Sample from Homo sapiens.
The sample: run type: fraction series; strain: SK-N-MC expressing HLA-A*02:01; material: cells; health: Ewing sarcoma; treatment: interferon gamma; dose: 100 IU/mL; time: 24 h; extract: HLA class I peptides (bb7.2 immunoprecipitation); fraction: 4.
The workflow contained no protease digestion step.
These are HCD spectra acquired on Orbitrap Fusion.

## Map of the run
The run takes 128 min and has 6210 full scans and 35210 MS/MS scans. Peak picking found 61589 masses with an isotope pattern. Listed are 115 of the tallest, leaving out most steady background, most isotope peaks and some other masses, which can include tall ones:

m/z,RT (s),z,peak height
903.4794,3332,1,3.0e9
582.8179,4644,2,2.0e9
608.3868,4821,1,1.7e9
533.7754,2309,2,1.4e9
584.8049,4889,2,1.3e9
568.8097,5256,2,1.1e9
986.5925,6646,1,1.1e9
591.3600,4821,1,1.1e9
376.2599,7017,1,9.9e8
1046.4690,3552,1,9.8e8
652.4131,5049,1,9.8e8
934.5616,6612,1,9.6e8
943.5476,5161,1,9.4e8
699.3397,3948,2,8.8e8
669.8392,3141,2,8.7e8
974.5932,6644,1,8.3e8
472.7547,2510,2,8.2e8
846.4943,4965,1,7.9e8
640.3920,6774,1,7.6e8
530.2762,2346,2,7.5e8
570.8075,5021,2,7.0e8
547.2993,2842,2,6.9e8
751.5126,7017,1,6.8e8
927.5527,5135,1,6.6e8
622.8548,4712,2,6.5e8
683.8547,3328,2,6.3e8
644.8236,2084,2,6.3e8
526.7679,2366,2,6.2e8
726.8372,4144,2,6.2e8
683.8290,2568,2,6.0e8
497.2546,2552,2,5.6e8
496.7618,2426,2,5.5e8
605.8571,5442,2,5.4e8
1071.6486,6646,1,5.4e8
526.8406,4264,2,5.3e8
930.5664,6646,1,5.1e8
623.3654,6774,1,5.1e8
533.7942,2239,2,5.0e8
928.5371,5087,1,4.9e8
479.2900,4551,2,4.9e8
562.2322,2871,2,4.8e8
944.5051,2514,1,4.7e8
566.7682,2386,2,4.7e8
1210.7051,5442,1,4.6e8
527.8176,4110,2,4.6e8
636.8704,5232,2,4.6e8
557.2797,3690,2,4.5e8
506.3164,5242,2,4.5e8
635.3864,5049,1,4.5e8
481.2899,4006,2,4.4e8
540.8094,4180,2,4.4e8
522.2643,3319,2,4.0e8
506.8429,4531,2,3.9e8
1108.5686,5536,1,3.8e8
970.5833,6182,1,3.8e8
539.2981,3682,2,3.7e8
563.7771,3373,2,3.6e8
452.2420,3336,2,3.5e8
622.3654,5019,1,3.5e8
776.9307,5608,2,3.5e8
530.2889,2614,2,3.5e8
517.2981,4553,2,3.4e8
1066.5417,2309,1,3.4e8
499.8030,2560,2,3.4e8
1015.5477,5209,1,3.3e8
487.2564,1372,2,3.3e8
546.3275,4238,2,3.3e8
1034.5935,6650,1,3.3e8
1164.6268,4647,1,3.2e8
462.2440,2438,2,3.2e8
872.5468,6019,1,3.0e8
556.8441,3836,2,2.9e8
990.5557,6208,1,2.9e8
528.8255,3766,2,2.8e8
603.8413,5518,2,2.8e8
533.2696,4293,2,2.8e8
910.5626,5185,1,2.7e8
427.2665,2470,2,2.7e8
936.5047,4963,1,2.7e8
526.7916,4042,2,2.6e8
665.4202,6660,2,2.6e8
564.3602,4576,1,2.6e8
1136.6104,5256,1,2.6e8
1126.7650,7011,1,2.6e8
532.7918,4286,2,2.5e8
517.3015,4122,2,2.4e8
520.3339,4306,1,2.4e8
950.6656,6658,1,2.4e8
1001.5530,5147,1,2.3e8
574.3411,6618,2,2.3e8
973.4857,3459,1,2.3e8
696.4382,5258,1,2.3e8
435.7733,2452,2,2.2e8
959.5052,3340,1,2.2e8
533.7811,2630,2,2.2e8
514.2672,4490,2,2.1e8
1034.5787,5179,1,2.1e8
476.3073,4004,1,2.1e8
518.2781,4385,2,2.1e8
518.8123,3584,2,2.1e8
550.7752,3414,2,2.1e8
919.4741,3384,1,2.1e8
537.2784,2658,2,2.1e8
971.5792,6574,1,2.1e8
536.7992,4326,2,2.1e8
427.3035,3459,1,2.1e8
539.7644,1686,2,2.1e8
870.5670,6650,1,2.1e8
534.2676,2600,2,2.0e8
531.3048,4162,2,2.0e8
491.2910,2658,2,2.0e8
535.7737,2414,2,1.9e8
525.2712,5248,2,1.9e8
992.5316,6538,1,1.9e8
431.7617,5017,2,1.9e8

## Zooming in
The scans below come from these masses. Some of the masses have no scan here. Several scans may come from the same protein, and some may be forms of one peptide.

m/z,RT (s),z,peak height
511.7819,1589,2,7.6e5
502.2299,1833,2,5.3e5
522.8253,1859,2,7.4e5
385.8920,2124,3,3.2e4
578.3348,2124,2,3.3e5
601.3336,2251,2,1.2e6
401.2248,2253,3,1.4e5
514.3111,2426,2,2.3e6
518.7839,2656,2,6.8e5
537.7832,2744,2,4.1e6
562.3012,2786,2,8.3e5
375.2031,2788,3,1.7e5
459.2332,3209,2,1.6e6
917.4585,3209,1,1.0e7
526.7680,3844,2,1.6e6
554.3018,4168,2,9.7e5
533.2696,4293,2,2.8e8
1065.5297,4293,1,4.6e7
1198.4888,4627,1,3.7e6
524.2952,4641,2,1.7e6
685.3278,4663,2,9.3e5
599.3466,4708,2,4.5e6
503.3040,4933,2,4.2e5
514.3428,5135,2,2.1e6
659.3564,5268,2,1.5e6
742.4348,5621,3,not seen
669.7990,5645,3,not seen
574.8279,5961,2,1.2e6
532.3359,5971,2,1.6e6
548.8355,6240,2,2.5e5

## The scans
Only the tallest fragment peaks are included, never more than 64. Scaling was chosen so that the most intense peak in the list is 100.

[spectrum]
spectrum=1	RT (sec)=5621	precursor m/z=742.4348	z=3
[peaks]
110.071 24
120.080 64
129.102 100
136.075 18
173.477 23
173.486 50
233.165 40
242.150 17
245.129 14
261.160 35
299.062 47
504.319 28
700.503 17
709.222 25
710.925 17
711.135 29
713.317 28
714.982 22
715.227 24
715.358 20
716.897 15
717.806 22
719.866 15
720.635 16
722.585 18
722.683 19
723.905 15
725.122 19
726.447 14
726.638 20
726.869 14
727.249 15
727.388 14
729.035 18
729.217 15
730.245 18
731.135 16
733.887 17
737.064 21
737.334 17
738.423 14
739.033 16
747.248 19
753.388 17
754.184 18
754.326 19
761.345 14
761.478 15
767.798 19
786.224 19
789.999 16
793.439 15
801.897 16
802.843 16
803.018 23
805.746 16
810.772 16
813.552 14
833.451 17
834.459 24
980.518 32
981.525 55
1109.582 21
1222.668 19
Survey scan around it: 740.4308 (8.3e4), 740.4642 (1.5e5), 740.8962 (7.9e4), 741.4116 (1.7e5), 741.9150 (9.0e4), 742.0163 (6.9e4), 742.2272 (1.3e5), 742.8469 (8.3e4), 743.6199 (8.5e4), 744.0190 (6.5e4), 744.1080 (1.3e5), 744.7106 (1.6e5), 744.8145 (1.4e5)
Identified fragments: no assignments
Plausible peptides: no reliable match

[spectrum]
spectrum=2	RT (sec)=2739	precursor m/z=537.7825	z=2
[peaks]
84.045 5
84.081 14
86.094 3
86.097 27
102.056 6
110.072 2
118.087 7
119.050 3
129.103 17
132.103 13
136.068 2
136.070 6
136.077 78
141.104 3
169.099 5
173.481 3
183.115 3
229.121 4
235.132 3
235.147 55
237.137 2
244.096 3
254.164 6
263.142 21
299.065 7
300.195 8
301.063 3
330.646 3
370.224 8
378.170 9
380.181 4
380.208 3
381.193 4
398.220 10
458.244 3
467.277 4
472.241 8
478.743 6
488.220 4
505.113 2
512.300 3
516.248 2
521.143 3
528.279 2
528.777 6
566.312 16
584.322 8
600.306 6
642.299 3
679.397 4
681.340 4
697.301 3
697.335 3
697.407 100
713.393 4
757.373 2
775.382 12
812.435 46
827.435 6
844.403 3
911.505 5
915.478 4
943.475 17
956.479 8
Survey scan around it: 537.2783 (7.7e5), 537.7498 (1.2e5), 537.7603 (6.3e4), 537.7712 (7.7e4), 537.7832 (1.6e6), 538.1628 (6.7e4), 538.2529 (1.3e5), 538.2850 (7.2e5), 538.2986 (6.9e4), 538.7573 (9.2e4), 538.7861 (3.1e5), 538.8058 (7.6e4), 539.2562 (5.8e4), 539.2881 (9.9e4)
Identified fragments: y1 +L 132.103, y3 +PA 300.195, y7 697.407, y8 +D 812.435, y9 +V 911.505, b2 +YV 263.142, b3 +D 378.170, b7 775.382, b9 +PA 943.475, b9++ 472.241, y7-H2O 679.397, b7-H2O 757.373, a2 235.147, a9 915.478, int. PA-CO 141.104, int. PA 169.099, int. PR 254.164, int. PRGS 398.220, int. PRGSPA 566.312, immonium L/I 86.097, immonium Y 136.077
Plausible peptides:
#1 YVDPRGSPAL | 99%
Source protein: Zinc finger CCCH domain-containing protein 7B (ZC3H7B, Q9UGR2)
Probable second peptide in the scan: KLDQDLNEV, charge 2, m/z 537.28; its peaks: y1 118.087, b5 600.306, b6 713.393, b7 827.435, b8 956.479

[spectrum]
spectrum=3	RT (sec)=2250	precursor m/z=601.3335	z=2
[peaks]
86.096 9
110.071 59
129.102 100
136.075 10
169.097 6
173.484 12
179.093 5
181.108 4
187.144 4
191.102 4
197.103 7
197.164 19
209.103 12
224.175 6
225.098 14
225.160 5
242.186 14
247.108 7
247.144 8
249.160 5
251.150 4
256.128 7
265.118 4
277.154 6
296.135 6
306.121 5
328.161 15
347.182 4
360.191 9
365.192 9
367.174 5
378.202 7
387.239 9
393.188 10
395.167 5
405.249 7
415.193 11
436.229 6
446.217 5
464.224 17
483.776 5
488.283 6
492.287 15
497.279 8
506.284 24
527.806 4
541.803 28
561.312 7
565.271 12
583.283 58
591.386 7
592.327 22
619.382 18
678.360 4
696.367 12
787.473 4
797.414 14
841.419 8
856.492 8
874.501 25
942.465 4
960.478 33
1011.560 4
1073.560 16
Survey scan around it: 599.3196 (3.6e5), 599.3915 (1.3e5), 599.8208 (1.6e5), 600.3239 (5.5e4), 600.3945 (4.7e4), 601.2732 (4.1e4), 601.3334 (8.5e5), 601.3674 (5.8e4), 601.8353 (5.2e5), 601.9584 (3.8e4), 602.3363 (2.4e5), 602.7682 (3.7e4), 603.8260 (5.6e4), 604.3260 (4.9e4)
Identified fragments: y2 +AT 191.102, y3 +H 328.161, y4 +S 415.193, y6 +PA 583.283, y7 +L 696.367, y8 +T 797.414, y9 +Y 960.478, y10 +L 1073.560, b2 +KL 242.186, b3 +Y 405.249, b5 +TL 619.382, b7 +PA 787.473, b8 +S 874.501, b9 +H 1011.560, b9++ 506.284, b10++ +A 541.803, y6-H2O 565.271, y7-H2O 678.360, y9-H2O 942.465, b2-H2O 224.175, b2-NH3 225.160, b3-H2O 387.239, b4-H2O 488.283, b8-H2O 856.492, b9-H2O++ 497.279, a5 591.386, p-H2O++ 592.327, int. PA 169.097, int. HA-CO 181.108, int. SH-CO 197.103, int. HA 209.103, int. SH 225.098, int. YT-H2O 247.108, int. LY-CO 249.160, int. PAS 256.128, int. YT 265.118, int. LY 277.154, int. ASH 296.135, int. LYT-H2O 360.191, int. ASHA 367.174, int. LYT 378.202, int. PASH 393.188, int. PASHA 464.224, immonium L/I 86.096, immonium H 110.071, immonium Y 136.075
Plausible peptides:
#1 KLYTLPASHAT | 99%
Source protein: Tuberin (TSC2, P49815)

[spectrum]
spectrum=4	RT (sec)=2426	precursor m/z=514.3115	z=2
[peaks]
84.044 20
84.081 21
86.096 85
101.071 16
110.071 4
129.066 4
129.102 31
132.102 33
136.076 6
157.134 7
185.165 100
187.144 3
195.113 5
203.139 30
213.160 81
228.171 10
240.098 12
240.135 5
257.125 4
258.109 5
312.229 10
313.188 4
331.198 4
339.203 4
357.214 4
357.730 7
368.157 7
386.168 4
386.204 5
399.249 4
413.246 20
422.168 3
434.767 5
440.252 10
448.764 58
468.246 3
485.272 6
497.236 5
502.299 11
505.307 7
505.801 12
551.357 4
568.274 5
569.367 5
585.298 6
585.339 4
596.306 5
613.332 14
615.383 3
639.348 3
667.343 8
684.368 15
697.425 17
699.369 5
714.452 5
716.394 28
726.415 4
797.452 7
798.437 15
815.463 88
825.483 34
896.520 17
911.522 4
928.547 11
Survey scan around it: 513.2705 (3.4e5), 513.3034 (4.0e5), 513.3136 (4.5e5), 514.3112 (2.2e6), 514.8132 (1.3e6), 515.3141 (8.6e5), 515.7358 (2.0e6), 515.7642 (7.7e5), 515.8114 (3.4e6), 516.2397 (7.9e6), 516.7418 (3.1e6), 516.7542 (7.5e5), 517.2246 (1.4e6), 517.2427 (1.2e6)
Identified fragments: y1 +L 132.102, y2 +A 203.139, y3 +Q 331.198, y6 +KEQ 716.394, y7 +V 815.463, y8 +L 928.547, b2 +VL 213.160, b3 +V 312.229, b5 +KE 569.367, b6 +Q 697.425, b7 +Q 825.483, b7++ 413.246, b8 +A 896.520, b8++ 448.764, y3-H2O 313.188, y6-NH3 699.369, y7-H2O 797.452, y7-NH3 798.437, y8-NH3 911.522, b5-H2O 551.357, b8-NH3++ 440.252, a2 185.165, p-H2O++ 505.307, p-NH3++ 505.801, int. VK 228.171, int. EQ-H2O 240.098, int. QQ 257.125, int. EQ 258.109, int. VKE-H2O 339.203, int. VKE 357.214, int. EQQ-H2O 368.157, int. EQQ 386.168, int. KEQ 386.204, int. VKEQ 485.272, immonium E-H2O 84.044, immonium K-NH3 84.081, immonium L/I 86.096, immonium Q 101.071
Plausible peptides:
#1 VLVKEQQAL | 99%
Source protein: E3 ubiquitin-protein ligase HERC2 (HERC2, O95714)

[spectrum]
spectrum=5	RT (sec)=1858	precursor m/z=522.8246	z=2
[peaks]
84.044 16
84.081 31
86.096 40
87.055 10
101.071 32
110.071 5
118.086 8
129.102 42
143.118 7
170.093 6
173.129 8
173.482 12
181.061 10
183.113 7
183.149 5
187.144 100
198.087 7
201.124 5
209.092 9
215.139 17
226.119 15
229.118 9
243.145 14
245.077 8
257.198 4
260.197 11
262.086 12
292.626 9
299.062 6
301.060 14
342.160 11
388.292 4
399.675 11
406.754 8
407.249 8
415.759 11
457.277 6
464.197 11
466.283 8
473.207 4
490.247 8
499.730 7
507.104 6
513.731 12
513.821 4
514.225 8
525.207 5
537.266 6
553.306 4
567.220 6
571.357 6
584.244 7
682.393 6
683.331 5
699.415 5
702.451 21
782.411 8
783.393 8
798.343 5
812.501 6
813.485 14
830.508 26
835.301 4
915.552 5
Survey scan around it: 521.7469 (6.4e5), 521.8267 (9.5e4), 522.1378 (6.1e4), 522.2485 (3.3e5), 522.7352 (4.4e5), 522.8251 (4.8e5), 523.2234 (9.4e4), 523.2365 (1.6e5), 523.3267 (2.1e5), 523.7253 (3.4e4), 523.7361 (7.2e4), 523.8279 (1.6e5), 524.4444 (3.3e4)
Identified fragments: y2 +KL 260.197, y3 +K 388.292, y6 +SIN 702.451, y7 +Q 830.508, y7++ 415.759, b2 +TL 215.139, b8++ 457.277, y7-H2O 812.501, y7-NH3 813.485, y7-H2O++ 406.754, y7-NH3++ 407.249, a2 187.144, p-H2O++ 513.821, immonium Q-NH3 84.044, immonium K-NH3 84.081, immonium L/I 86.096, immonium N 87.055, immonium Q 101.071
Plausible peptides:
#1 TLQSINKKL | 99%
Source protein: Calcium-binding and coiled-coil domain-containing protein 2 (CALCOCO2, Q13137)

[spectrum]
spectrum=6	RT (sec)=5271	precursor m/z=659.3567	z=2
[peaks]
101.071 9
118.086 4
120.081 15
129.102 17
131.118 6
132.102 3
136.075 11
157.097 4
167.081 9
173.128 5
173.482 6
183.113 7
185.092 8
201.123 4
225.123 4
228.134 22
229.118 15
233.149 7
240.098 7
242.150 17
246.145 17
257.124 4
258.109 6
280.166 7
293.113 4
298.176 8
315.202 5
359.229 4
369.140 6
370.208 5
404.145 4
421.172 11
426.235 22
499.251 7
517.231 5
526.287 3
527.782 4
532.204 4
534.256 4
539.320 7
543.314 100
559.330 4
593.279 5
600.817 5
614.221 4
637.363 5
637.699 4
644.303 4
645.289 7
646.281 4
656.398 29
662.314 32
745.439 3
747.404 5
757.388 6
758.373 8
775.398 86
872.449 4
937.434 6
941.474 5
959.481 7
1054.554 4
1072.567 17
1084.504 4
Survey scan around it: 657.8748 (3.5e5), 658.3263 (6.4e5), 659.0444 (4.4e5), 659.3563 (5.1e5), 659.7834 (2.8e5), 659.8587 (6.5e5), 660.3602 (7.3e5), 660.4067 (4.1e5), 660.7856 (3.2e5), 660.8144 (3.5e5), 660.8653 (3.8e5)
Identified fragments: y1 +V 118.086, y2 +Q 246.145, y3 +L 359.229, y5 +PS 543.314, y6 +L 656.398, b2 +LQ 242.150, b3 +Q 370.208, b4 +E 499.251, b5 +Y 662.314, b6 +L 775.398, b7 +P 872.449, b8 +S 959.481, b9 +L 1072.567, y2-H2O 228.134, y2-NH3 229.118, y5-NH3 526.287, b2-NH3 225.123, b5-H2O 644.303, b5-NH3 645.289, b6-H2O 757.388, b6-NH3 758.373, b8-H2O 941.474, b9-H2O 1054.554, a6 747.404, int. PS-CO 157.097, int. PS-H2O 167.081, int. SL-CO 173.128, int. SL-H2O 183.113, int. PS 185.092, int. SL 201.123, int. QE-H2O 240.098, int. QQ 257.124, int. QE 258.109, int. LPS-H2O 280.166, int. EY 293.113, int. LPS 298.176, int. QEY 421.172, int. PSLQ 426.235, int. QEYL 534.256, immonium Q 101.071, immonium Y 136.075
Plausible peptides:
#1 LQQEYLPSLQV | 99%
Source protein: Exportin-T (XPOT, O43592)

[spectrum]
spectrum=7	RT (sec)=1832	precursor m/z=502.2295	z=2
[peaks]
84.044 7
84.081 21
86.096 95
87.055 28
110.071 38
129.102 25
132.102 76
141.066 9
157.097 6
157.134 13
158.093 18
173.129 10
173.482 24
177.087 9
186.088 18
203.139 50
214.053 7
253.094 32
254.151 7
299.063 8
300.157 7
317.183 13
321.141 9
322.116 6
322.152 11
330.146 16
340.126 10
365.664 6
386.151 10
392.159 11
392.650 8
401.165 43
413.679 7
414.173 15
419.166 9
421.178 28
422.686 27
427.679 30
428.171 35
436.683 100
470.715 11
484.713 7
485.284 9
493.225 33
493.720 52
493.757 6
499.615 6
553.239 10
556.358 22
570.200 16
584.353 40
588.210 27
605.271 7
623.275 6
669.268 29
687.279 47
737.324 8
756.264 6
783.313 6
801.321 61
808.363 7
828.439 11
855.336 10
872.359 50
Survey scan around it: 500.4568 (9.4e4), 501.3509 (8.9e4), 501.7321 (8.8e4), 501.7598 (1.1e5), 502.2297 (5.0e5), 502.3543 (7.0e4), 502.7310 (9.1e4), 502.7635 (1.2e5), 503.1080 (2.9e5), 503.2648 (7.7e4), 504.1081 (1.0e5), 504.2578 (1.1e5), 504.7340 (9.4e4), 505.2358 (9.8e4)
Identified fragments: y1 +L 132.102, y2 +A 203.139, y3 +N 317.183, b3 +TM(+15.99)H 386.151, b5 +DS 588.210, b6 +V 687.279, b7 +N 801.321, b7++ 401.165, b8 +A 872.359, b8++ 436.683, y3-NH3 300.157, b3-CH4SO 322.152, b5-H2O 570.200, b6-H2O 669.268, b7-CH4SO 737.324, b7-H2O 783.313, b7-H2O++ 392.159, b7-NH3++ 392.650, b8-CH4SO 808.363, b8-NH3 855.336, b8-H2O++ 427.679, b8-NH3++ 428.171, p-H2O++ 493.225, p-NH3++ 493.720, int. NA-CO 158.093, int. NA 186.088, int. HD 253.094, int. HDS-H2O 322.116, int. HDS 340.126, immonium L/I 86.096, immonium N 87.055, immonium H 110.071
Plausible peptides:
#1 TM(+15.99)HDSVNAL | 99%
Source protein: VPS35 endosomal protein-sorting factor-like (VPS35L, Q7Z3J2)

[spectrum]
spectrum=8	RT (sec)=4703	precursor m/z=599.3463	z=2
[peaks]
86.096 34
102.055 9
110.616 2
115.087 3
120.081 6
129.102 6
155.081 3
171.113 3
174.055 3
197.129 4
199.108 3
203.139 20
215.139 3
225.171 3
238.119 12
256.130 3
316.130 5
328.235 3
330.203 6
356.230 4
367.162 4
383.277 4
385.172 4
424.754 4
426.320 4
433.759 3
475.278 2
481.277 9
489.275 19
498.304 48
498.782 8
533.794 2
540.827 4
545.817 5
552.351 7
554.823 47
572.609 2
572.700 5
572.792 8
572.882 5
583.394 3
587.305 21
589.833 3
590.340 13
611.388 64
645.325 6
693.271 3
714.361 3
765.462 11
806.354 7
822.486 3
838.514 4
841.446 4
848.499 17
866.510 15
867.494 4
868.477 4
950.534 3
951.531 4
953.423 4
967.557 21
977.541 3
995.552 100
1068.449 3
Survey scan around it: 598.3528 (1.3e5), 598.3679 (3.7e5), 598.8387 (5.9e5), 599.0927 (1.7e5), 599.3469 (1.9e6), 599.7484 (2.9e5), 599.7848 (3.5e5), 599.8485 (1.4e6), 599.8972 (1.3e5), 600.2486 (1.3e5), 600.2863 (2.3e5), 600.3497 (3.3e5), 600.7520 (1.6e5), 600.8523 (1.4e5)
Identified fragments: y2 +LA 203.139, y6 587.305, b3 +RLI 383.277, b4 +D 498.304, b5 +L 611.388, b7 +PG 765.462, b8 +T 866.510, b8++ 433.759, b9 +E 995.552, b10++ +L 554.823, b4-NH3 481.277, b8-H2O 848.499, b8-H2O++ 424.754, b9-H2O 977.541, b9-H2O++ 489.275, b10-H2O++ 545.817, a5 583.394, a8 838.514, a9 967.557, p-H2O++ 590.340, int. PG 155.081, int. PGT-H2O 238.119, int. PGT 256.130, int. PGTE 385.172, immonium L/I 86.096, immonium E 102.055
Plausible peptides:
#1 RLIDLPGTELA | 99%
Source protein: Rho GTPase-activating protein 19 (ARHGAP19, Q14CB8)

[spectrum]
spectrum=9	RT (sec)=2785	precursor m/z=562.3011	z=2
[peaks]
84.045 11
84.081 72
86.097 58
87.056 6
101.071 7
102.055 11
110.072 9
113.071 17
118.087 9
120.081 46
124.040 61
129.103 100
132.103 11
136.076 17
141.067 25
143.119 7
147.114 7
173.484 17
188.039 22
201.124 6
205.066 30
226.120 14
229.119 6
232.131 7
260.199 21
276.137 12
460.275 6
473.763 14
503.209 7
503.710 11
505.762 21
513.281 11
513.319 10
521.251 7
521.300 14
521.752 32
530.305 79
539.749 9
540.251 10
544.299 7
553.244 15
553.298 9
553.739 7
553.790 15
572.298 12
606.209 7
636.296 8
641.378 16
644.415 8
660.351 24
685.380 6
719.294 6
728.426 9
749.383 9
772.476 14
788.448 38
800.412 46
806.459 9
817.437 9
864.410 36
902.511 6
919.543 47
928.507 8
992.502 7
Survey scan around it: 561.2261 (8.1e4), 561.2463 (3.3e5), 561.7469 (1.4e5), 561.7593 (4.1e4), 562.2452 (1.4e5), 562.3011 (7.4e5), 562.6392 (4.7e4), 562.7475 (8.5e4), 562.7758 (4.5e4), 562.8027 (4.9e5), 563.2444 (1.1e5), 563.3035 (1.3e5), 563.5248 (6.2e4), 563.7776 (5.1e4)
Identified fragments: y1 +L 132.103, y2 +K 260.199, y5 +RLD 644.415, y6 +Q 772.476, y7 +F 919.543, y7++ 460.275, b2 +GM(+15.99) 205.066, b5 +FQR 636.296, b6 +L 749.383, b7 +D 864.410, b8 +K 992.502, y7-NH3 902.511, b2-CH4SO 141.067, b5-CH4SO 572.298, b6-CH4SO 685.380, b7-CH4SO 800.412, b8-CH4SO 928.507, p-CH4SO++ 530.305, p-H2O++ 553.298, p-NH3++ 553.790, int. QRLD 513.281, int. RLDK 513.319, immonium Q-NH3 84.045, immonium K-NH3 84.081, immonium L/I 86.097, immonium Q 101.071, immonium F 120.081
Plausible peptides:
#1 GM(+15.99)FQRLDKL | 99%
Source protein: Elongation factor 1-gamma (EEF1G, P26641)

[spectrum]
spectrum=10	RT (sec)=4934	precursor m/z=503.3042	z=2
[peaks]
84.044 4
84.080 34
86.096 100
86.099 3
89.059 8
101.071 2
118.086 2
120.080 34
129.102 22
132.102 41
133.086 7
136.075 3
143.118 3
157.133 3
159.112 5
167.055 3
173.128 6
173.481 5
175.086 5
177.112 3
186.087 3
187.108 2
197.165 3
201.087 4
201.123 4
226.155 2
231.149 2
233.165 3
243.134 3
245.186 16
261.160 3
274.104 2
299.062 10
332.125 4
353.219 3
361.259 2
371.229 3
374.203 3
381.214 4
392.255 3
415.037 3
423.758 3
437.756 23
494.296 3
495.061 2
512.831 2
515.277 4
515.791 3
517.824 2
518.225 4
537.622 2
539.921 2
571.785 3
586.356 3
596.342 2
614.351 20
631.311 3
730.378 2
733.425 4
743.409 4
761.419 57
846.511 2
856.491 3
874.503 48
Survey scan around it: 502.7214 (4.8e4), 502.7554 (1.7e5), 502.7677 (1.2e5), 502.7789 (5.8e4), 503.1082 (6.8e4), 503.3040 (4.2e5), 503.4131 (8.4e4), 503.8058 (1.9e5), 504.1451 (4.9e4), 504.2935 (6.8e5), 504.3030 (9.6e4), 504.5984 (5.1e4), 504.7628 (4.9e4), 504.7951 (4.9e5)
Identified fragments: y1 +L 132.102, y2 +L 245.186, y3 +F 392.255, b3 +KLE 371.229, b5 +GS 515.277, b6 +V 614.351, b7 +F 761.419, b7++ 381.214, b8 +L 874.503, b8++ 437.756, b3-H2O 353.219, b6-H2O 596.342, b7-H2O 743.409, b8-H2O 856.491, a6 586.356, a7 733.425, a8 846.511, p-H2O++ 494.296, int. SV-CO 159.112, int. SV 187.108, int. FL-CO 233.165, int. LE 243.134, int. FL 261.160, int. EGS 274.104, immonium E-H2O 84.044, immonium K-NH3 84.080, immonium L/I 86.096, immonium F 120.080
Plausible peptides:
#1 KLEGSVFLL | 99%
Source protein: DNA-binding protein RFX7 (RFX7, Q2KHR2)

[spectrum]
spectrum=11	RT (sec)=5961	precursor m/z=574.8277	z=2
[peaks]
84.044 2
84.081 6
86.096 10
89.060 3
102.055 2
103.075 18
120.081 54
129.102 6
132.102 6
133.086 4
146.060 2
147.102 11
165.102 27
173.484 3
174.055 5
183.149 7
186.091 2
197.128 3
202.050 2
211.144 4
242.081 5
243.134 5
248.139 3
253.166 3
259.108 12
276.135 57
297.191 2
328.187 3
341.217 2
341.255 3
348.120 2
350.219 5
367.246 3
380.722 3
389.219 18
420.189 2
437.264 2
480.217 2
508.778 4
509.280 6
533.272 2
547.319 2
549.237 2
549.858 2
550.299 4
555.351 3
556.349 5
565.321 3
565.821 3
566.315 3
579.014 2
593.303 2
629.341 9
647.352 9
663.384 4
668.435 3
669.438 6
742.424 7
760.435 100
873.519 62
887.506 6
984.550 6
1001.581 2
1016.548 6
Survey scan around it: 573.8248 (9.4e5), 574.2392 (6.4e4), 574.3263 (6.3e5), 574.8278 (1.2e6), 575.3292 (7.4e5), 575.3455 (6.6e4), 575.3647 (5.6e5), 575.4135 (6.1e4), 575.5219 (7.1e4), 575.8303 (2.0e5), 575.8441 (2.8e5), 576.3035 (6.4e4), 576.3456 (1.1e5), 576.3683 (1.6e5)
Identified fragments: y1 +L 132.102, y4 +RFD 550.299, y5 +L 663.384, y6 +P 760.435, y6++ 380.722, y7 +L 873.519, y7++ 437.264, y8 +Q 1001.581, b2 +FQ 276.135, b3 +L 389.219, b8++ 509.280, y4-NH3 533.272, y6-H2O 742.424, y8-NH3 984.550, b2-NH3 259.108, a2 248.139, p-H2O++ 565.821, p-NH3++ 566.315, int. LP-CO 183.149, int. LP 211.144, int. PLR 367.246, int. PLRFD 629.341, immonium Q-NH3 84.044, immonium L/I 86.096, immonium F 120.081
Plausible peptides:
#1 FQLPLRFDL | 99%
Source protein: Threonine--tRNA ligase, mitochondrial (TARS2, Q9BW92)

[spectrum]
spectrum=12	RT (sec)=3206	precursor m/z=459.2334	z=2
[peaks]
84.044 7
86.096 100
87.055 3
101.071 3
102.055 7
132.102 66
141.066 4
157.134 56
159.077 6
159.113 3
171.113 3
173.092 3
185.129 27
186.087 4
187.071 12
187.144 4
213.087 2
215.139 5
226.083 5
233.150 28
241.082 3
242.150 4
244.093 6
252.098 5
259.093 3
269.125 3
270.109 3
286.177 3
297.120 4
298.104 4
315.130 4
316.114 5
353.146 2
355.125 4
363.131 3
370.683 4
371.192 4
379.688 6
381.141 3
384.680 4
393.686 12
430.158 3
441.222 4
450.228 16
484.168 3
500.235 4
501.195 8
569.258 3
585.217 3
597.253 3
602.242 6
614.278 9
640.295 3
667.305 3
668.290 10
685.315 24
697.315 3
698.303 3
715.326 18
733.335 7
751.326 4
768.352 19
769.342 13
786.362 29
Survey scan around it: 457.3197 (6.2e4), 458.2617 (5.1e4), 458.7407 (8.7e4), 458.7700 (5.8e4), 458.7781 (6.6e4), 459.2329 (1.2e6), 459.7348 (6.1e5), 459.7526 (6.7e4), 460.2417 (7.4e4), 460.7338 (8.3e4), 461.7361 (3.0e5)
Identified fragments: y1 +L 132.102, y2 +T 233.150, y7 733.335, b2 +AL 185.129, b3 +G 242.150, b4 +E 371.192, b5 +E 500.235, b6 +N 614.278, b7 +A 685.315, b8 +T 786.362, y2-H2O 215.139, y3-H2O 286.177, y7-H2O 715.326, b6-NH3 597.253, b7-H2O 667.305, b7-NH3 668.290, b8-H2O 768.352, b8-NH3 769.342, a2 157.134, p-H2O++ 450.228, int. GE-CO 159.077, int. LG 171.113, int. AT 173.092, int. NA 186.087, int. GE 187.071, int. EN-H2O 226.083, int. EE-H2O 241.082, int. EN 244.093, int. EE 259.093, int. ENA-H2O 297.120, int. GEE-H2O 298.104, int. ENA 315.130, int. GEE 316.114, int. GEEN 430.158, immonium E-H2O 84.044, immonium L/I 86.096, immonium N 87.055, immonium E 102.055
Plausible peptides:
#1 ALGEENATL | 99%
Source protein: Nuclear factor interleukin-3-regulated protein (NFIL3, Q16649)

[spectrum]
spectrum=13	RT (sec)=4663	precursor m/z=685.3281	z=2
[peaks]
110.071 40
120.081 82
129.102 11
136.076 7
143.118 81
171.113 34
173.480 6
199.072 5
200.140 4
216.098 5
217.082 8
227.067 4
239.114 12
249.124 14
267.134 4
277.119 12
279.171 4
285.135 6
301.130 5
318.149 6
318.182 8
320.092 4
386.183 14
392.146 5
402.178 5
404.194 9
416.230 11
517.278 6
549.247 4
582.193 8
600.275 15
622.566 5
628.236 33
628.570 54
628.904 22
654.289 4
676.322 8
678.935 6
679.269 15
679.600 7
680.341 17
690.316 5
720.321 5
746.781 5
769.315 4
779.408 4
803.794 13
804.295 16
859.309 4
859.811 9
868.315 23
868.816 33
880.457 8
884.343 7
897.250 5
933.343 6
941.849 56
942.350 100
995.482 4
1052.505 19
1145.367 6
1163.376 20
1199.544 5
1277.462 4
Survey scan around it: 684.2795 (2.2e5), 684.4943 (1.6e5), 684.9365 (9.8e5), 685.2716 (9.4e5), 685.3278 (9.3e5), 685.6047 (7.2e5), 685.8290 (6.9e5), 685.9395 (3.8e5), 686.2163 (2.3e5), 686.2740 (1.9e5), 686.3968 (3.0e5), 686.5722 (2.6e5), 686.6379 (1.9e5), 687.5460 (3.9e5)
Identified fragments: y2 +FL 279.171, y3 +H 416.230, y4 +T 517.278, y5 +Y 680.341, y6 +V 779.408, y7 +T 880.457, y8 +D 995.482, y9 +G 1052.505, y10 +M(+15.99) 1199.544, y10++ 600.275, b2 +GL 171.113, b3 +M(+15.99) 318.149, b7 690.316, a2 143.118, p-H2O++ 676.322, int. M(+15.99)GD 320.092, int. THF 386.183, int. YTH 402.178, int. YTHF 549.247, immonium H 110.071, immonium F 120.081, immonium Y 136.076
Plausible peptides:
#1 GLM(+15.99)GDTVYTHFL | 99%
Source protein: Kidney mitochondrial carrier protein 1 (SLC25A30, Q5SVS4)

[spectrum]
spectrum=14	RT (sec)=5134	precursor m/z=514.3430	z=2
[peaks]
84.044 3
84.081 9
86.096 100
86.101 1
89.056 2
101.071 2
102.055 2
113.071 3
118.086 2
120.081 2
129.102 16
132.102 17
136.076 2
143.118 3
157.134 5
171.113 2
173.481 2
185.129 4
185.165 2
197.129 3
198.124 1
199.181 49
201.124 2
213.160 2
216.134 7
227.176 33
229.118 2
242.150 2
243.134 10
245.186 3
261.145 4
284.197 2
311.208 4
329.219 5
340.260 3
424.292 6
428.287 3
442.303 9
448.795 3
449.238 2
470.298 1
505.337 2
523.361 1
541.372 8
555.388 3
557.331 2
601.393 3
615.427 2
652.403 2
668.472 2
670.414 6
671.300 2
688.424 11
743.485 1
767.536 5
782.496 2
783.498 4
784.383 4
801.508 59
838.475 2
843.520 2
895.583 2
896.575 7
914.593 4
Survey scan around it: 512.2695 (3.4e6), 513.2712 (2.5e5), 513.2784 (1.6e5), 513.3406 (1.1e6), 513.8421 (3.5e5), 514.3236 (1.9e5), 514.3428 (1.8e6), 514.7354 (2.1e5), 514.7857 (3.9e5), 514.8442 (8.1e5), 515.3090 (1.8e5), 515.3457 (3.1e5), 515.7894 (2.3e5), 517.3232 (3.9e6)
Identified fragments: y1 +L 132.102, y2 +E 261.145, y5 +KLV 601.393, y6 +S 688.424, y7 +L 801.508, y8 +I 914.593, b2 +II 227.176, b3 +L 340.260, b5 +SK 555.388, b6 +L 668.472, b7 +V 767.536, b8 +E 896.575, b8++ 448.795, y2-H2O 243.134, y6-H2O 670.414, y7-H2O 783.498, a2 199.181, p-H2O++ 505.337, int. LV-CO 185.165, int. SK-H2O 198.124, int. LS 201.124, int. LV 213.160, int. SK 216.134, int. VE 229.118, int. LSK-H2O 311.208, int. LSK 329.219, int. SKLV 428.287, int. ILSK 442.303, int. KLVE 470.298, immonium E-H2O 84.044, immonium K-NH3 84.081, immonium L/I 86.096, immonium E 102.055
Plausible peptides:
#1 IILSKLVEL | 99%
Source protein: Exportin-T (XPOT, O43592)

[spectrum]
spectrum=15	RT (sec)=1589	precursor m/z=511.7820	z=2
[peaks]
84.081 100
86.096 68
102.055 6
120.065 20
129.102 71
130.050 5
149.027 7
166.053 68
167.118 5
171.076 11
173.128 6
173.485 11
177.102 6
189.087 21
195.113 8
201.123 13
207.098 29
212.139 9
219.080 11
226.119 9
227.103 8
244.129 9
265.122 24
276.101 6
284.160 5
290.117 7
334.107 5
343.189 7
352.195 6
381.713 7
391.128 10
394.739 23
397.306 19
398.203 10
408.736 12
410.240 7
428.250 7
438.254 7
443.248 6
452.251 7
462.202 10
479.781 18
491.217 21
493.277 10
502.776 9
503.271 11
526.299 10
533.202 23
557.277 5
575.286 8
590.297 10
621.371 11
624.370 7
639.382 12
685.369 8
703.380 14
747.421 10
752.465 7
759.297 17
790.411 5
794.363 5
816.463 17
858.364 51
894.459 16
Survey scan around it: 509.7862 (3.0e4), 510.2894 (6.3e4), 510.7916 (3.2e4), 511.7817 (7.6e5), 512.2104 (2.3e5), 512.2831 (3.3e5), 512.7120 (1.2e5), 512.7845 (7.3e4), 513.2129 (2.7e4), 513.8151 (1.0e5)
Identified fragments: y1 +T 120.065, y2 +S 207.098, y7 747.421, y8 +M(+15.99) 894.459, b4 462.202, b5 +K 590.297, b6 +I 703.380, b6++ 352.195, b7 +L 816.463, b7++ 408.736, b8++ +S 452.251, y1-H2O 102.055, y2-H2O 189.087, b2-CH4SO 212.139, b4-CH4SO 398.203, b5-CH4SO 526.299, b6-CH4SO 639.382, b6-H2O 685.369, b6-H2O++ 343.189, b7-CH4SO 752.465, b8-H2O++ 443.248, p-CH4SO++ 479.781, p-H2O++ 502.776, p-NH3++ 503.271, int. M(+15.99)AD 334.107, int. ADKI 428.250, immonium K-NH3 84.081, immonium L/I 86.096
Plausible peptides:
#1 KM(+15.99)ADKILST | 99%
Source protein: Gamma-tubulin complex component 2 (TUBGCP2, Q9BSJ2)

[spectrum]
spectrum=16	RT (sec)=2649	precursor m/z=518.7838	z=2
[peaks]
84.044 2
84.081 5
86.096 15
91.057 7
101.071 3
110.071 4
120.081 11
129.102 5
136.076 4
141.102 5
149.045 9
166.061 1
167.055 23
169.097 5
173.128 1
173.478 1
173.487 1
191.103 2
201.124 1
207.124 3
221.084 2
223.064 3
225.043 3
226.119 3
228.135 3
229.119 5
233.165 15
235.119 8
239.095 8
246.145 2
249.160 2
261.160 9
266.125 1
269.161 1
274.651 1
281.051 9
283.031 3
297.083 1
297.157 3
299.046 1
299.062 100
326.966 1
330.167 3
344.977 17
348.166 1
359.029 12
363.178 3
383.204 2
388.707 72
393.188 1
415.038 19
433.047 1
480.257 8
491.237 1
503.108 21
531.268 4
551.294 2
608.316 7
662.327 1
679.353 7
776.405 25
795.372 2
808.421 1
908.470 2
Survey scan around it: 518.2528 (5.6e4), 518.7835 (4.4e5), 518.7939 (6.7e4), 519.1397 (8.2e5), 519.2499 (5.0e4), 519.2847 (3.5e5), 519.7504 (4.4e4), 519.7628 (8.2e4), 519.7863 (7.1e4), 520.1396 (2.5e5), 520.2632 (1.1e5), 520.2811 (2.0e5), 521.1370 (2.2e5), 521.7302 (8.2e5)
Identified fragments: y2 +QV 246.145, y3 +H 383.204, y4 +P 480.257, y5 +A 551.294, y6 +G 608.316, y7 +A 679.353, y8 +P 776.405, y8++ 388.707, b2 +FI 261.160, y2-H2O 228.135, y2-NH3 229.119, y7-NH3 662.327, a2 233.165, int. PAG 226.119, int. PAGA 297.157, int. PHQ 363.178, int. PAGAPH 531.268, immonium Q-NH3 84.044, immonium L/I 86.096, immonium Q 101.071, immonium H 110.071, immonium F 120.081
Plausible peptides:
#1 FIPAGAPHQV | 99%
Source protein: Lysine-specific demethylase 3A (KDM3A, Q9Y4C1) (or a close relative)

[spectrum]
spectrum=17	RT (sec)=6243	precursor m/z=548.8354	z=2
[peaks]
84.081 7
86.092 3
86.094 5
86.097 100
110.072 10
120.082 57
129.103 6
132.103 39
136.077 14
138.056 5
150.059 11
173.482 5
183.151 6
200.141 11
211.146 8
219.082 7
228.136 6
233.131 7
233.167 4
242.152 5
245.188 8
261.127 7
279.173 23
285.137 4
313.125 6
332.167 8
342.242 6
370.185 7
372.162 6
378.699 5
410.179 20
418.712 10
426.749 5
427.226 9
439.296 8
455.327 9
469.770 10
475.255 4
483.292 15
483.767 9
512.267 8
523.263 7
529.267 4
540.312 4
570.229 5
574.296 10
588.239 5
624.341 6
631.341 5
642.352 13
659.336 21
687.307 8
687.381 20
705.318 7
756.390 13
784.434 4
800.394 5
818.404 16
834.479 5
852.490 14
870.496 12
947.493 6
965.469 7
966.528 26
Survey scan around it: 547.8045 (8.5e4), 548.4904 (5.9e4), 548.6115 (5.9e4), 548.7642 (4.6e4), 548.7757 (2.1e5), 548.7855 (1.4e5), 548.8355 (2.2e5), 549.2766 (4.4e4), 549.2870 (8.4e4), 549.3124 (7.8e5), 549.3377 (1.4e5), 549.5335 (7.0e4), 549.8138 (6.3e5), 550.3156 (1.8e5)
Identified fragments: y1 +L 132.103, y2 +I 245.188, y4 +PL 455.327, b2 +IQ 242.152, b5 +AES 529.267, b6 +I 642.352, b8 +PL 852.490, b6-H2O 624.341, b8-H2O 834.479, int. ESIP 427.226, immonium L/I 86.097
Plausible peptides:
#1 IQAESIPLIL | 90%
#2 LAKEAELPLL | 5%
Different peptides fit this precursor.
Source protein: ATP-dependent RNA helicase DDX1 (DDX1, Q92499)
Probable second peptide in the scan: AM(+15.99)LLEIPYM, charge 2, m/z 548.78; its peaks: y1 150.059, b2 219.082, y2 313.125, b3 332.167, y3 410.179, y4 523.263, b5 574.296, b6 687.381, b7 784.434, b8 947.493

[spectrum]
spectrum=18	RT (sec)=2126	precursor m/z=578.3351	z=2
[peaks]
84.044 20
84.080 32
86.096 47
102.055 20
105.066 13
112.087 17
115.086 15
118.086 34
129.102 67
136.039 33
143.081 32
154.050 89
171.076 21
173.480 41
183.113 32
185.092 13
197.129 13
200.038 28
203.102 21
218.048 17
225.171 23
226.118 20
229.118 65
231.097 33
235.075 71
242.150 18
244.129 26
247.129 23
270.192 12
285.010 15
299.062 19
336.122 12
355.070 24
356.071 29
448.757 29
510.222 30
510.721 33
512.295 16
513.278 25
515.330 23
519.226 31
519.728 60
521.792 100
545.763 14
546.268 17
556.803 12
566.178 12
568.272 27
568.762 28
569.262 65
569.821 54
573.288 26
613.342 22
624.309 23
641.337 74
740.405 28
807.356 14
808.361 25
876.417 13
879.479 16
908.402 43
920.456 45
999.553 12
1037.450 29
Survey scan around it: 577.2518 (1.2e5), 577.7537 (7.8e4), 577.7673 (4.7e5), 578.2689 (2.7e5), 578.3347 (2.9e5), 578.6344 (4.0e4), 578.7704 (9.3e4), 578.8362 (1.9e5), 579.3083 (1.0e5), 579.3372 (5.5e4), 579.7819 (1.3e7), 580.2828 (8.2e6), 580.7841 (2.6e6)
Identified fragments: y4 515.330, y8 999.553, b2 +RL 270.192, b4 +QN 512.295, b5 +E 641.337, b6 +V 740.405, b7++ +R 448.757, y2-H2O 242.150, b5-NH3 624.309, b7-NH3 879.479, a5 613.342, p-NH3++ 569.821, immonium E-H2O 84.044, immonium L/I 86.096, immonium E 102.055, immonium R-NH3 112.087
Plausible peptides:
#1 RLQNEVRQL | 99%
Source protein: Microtubule nucleation factor SSNA1 (SSNA1, O43805)
Probable second peptide in the scan: SM(+15.99)TDDKITEV, charge 2, m/z 577.77; its peaks: y1 118.086, b2 235.075, y2 247.129, b3 336.122, b5 566.178, b7 807.356, b8 908.402, y8 920.456, b9 1037.450

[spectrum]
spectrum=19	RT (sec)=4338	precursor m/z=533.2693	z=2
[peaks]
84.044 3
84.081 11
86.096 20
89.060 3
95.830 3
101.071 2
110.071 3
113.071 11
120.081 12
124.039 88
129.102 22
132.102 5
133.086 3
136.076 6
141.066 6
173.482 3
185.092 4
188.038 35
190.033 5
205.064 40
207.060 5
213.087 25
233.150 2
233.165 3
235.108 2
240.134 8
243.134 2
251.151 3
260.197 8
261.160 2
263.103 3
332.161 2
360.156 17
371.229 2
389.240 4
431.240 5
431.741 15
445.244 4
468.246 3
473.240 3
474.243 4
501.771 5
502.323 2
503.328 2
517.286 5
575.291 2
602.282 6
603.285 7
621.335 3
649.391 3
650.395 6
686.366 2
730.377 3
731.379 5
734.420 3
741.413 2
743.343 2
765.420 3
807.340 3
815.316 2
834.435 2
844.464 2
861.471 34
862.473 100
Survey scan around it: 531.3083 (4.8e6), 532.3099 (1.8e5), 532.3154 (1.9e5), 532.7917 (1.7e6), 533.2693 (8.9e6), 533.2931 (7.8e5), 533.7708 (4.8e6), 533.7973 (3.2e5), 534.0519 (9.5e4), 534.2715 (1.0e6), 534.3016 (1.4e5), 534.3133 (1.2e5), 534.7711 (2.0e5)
Identified fragments: y1 +L 132.102, y2 +K 260.197, y3 +E 389.240, y4 +L 502.323, y5 +F 649.391, y7 +PD 861.471, y7++ 431.240, b2 +GM(+15.99) 205.064, y3-H2O 371.229, b2-CH4SO 141.066, int. PDF 360.156, int. PDFL 473.240, int. PDFLE 602.282, int. PDFLEK 730.377, immonium E-H2O 84.044, immonium K-NH3 84.081, immonium L/I 86.096, immonium F 120.081
Plausible peptides:
#1 GM(+15.99)PDFLEKL | 99%
Source protein: StAR-related lipid transfer protein 7, mitochondrial (STARD7, Q9NQZ5)

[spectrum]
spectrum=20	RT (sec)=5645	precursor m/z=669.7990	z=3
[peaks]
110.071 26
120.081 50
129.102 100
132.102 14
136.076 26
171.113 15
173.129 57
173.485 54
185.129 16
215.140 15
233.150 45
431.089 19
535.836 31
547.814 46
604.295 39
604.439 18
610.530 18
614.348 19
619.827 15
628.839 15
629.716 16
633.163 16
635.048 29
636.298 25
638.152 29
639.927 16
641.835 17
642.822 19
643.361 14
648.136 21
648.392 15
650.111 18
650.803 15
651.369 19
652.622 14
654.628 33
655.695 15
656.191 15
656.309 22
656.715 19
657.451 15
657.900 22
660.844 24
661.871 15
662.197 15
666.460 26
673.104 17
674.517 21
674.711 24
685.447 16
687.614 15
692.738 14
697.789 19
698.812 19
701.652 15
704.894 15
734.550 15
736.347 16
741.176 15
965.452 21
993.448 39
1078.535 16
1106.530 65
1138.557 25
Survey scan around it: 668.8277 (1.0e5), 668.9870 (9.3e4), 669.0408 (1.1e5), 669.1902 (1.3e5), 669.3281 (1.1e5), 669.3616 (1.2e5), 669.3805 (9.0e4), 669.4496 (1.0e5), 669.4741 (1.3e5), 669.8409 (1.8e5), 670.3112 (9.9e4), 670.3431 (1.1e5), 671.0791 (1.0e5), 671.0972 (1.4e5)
Identified fragments: no assignments
Plausible peptides: none found

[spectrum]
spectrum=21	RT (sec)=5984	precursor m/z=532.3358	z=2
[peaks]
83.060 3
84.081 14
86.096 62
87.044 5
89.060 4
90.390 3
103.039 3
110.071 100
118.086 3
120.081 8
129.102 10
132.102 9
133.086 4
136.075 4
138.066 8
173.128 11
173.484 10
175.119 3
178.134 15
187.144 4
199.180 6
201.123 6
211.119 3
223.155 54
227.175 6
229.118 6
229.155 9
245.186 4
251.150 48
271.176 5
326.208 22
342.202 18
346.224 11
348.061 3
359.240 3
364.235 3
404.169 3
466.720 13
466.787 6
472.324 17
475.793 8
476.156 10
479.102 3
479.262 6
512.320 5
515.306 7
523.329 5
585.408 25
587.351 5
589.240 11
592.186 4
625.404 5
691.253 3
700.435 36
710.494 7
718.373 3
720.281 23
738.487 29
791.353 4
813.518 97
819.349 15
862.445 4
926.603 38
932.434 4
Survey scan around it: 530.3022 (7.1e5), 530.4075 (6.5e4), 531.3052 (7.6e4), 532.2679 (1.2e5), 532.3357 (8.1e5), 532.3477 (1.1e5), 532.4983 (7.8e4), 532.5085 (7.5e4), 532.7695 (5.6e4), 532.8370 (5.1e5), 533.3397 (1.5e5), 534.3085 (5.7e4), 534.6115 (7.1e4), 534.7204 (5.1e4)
Identified fragments: y1 +L 132.102, y3 +AR 359.240, y4 +L 472.324, y5 +L 585.408, y6 +D 700.435, y7 +L 813.518, y8 +L 926.603, b2 +HL 251.150, b3 +L 364.235, b4 +D 479.262, b8++ 466.787, y2-NH3 271.176, b3-H2O 346.224, a2 223.155, p-H2O++ 523.329, int. LL-CO 199.180, int. LD-CO 201.123, int. LL 227.175, int. LD 229.118, int. LLD 342.202, immonium L/I 86.096, immonium H 110.071
Plausible peptides:
#1 HLLDLLARL | 99%
Source protein: Gamma-tubulin complex component 2 (TUBGCP2, Q9BSJ2)

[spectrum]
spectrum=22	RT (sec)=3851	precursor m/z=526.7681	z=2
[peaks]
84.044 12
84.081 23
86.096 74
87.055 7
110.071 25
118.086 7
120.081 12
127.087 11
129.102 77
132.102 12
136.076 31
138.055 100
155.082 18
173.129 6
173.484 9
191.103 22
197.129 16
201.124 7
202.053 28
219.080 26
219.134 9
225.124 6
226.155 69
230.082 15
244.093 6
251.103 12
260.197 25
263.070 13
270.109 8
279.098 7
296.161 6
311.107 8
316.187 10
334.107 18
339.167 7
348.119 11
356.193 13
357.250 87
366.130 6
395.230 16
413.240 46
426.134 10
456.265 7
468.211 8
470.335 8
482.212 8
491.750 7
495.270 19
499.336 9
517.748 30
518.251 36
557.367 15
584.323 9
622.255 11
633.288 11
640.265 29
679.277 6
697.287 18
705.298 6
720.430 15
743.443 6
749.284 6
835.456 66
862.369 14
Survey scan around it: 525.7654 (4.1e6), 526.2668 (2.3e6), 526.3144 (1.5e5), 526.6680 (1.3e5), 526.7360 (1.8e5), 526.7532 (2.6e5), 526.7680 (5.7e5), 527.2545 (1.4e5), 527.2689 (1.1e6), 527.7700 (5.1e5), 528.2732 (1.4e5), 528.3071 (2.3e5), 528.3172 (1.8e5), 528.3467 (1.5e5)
Identified fragments: no assignments
Plausible peptides: unassigned

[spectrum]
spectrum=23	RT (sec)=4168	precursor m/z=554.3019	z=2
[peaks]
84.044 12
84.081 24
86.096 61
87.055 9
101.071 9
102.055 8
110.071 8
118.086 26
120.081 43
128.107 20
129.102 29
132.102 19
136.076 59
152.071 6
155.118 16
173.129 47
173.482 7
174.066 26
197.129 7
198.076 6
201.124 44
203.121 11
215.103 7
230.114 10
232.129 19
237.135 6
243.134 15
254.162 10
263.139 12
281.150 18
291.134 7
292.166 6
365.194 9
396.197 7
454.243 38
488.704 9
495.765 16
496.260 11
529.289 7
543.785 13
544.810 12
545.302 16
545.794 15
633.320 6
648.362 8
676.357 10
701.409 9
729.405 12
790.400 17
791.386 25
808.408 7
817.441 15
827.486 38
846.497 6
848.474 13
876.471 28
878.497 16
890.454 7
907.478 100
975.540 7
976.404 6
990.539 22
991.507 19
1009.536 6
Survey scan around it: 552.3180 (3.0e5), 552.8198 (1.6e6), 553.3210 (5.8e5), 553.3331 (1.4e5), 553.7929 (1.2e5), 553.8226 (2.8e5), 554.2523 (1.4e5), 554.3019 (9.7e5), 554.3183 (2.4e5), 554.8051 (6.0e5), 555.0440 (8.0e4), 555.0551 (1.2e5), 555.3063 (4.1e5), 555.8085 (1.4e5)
Identified fragments: y1 +V 118.086, y2 +N 232.129, y7 907.478, y7++ 454.243, b2 +VT 201.124, b6 729.405, b7 +F 876.471, b8++ +N 495.765, y2-NH3 215.103, y7-NH3 890.454, y8-NH3 991.507, a2 173.129, a6 701.409, a7 848.474, p-H2O++ 545.302, int. PRQF 529.289, int. PRQFF 676.357, int. PRQFFN 790.400, immonium Q-NH3 84.044, immonium N 87.055, immonium Q 101.071, immonium F 120.081
Plausible peptides:
#1 VTPRQFFNV | 98%
Source protein: StAR-related lipid transfer protein 7, mitochondrial (STARD7, Q9NQZ5)

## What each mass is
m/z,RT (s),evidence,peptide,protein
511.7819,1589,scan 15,KM(+15.99)ADKILST,TUBGCP2
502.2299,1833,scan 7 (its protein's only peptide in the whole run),TM(+15.99)HDSVNAL,VPS35L (rests on one peptide)
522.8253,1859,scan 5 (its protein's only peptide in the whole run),TLQSINKKL,CALCOCO2 (rests on one peptide)
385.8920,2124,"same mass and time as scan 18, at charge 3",RLQNEVRQL,SSNA1
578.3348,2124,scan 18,RLQNEVRQL,SSNA1
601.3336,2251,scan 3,KLYTLPASHAT,TSC2
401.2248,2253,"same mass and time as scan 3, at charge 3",KLYTLPASHAT,TSC2
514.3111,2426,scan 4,VLVKEQQAL,HERC2
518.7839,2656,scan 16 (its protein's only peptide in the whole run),FIPAGAPHQV,KDM3A (or a close relative) (rests on one peptide)
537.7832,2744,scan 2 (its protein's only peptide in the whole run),YVDPRGSPAL,ZC3H7B (rests on one peptide)
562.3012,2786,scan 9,GM(+15.99)FQRLDKL,EEF1G
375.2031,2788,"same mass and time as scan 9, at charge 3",GM(+15.99)FQRLDKL,EEF1G
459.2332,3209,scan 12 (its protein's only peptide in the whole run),ALGEENATL,NFIL3 (rests on one peptide)
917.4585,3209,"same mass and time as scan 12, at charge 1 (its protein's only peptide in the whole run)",ALGEENATL,NFIL3 (rests on one peptide)
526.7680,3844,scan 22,unknown,-
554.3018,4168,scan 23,VTPRQFFNV,STARD7
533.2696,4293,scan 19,GM(+15.99)PDFLEKL,STARD7
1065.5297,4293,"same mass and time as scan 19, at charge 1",GM(+15.99)PDFLEKL,STARD7
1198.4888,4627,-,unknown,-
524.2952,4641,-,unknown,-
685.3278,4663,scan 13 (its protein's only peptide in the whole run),GLM(+15.99)GDTVYTHFL,SLC25A30 (rests on one peptide)
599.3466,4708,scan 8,RLIDLPGTELA,ARHGAP19
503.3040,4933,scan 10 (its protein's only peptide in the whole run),KLEGSVFLL,RFX7 (rests on one peptide)
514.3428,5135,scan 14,IILSKLVEL,XPOT
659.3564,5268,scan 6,LQQEYLPSLQV,XPOT
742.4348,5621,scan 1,unknown,-
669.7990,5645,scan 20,unknown,-
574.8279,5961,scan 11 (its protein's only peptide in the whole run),FQLPLRFDL,TARS2 (rests on one peptide)
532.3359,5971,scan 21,HLLDLLARL,TUBGCP2
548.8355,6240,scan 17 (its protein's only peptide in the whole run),IQAESIPLIL,DDX1 (rests on one peptide)

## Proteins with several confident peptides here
- Scans 6 and 14: 2 peptides of Exportin-T (XPOT, O43592). These scans cover residues 847-855 and 919-929 of its 962 residues.
- Scans 15 and 21: 2 peptides of Gamma-tubulin complex component 2 (TUBGCP2, Q9BSJ2). These scans cover residues 445-453 and 832-840 of its 902 residues.
- Scans 19 and 23: 2 peptides of StAR-related lipid transfer protein 7, mitochondrial (STARD7, Q9NQZ5). These scans cover residues 174-182 and 310-318 of its 370 residues.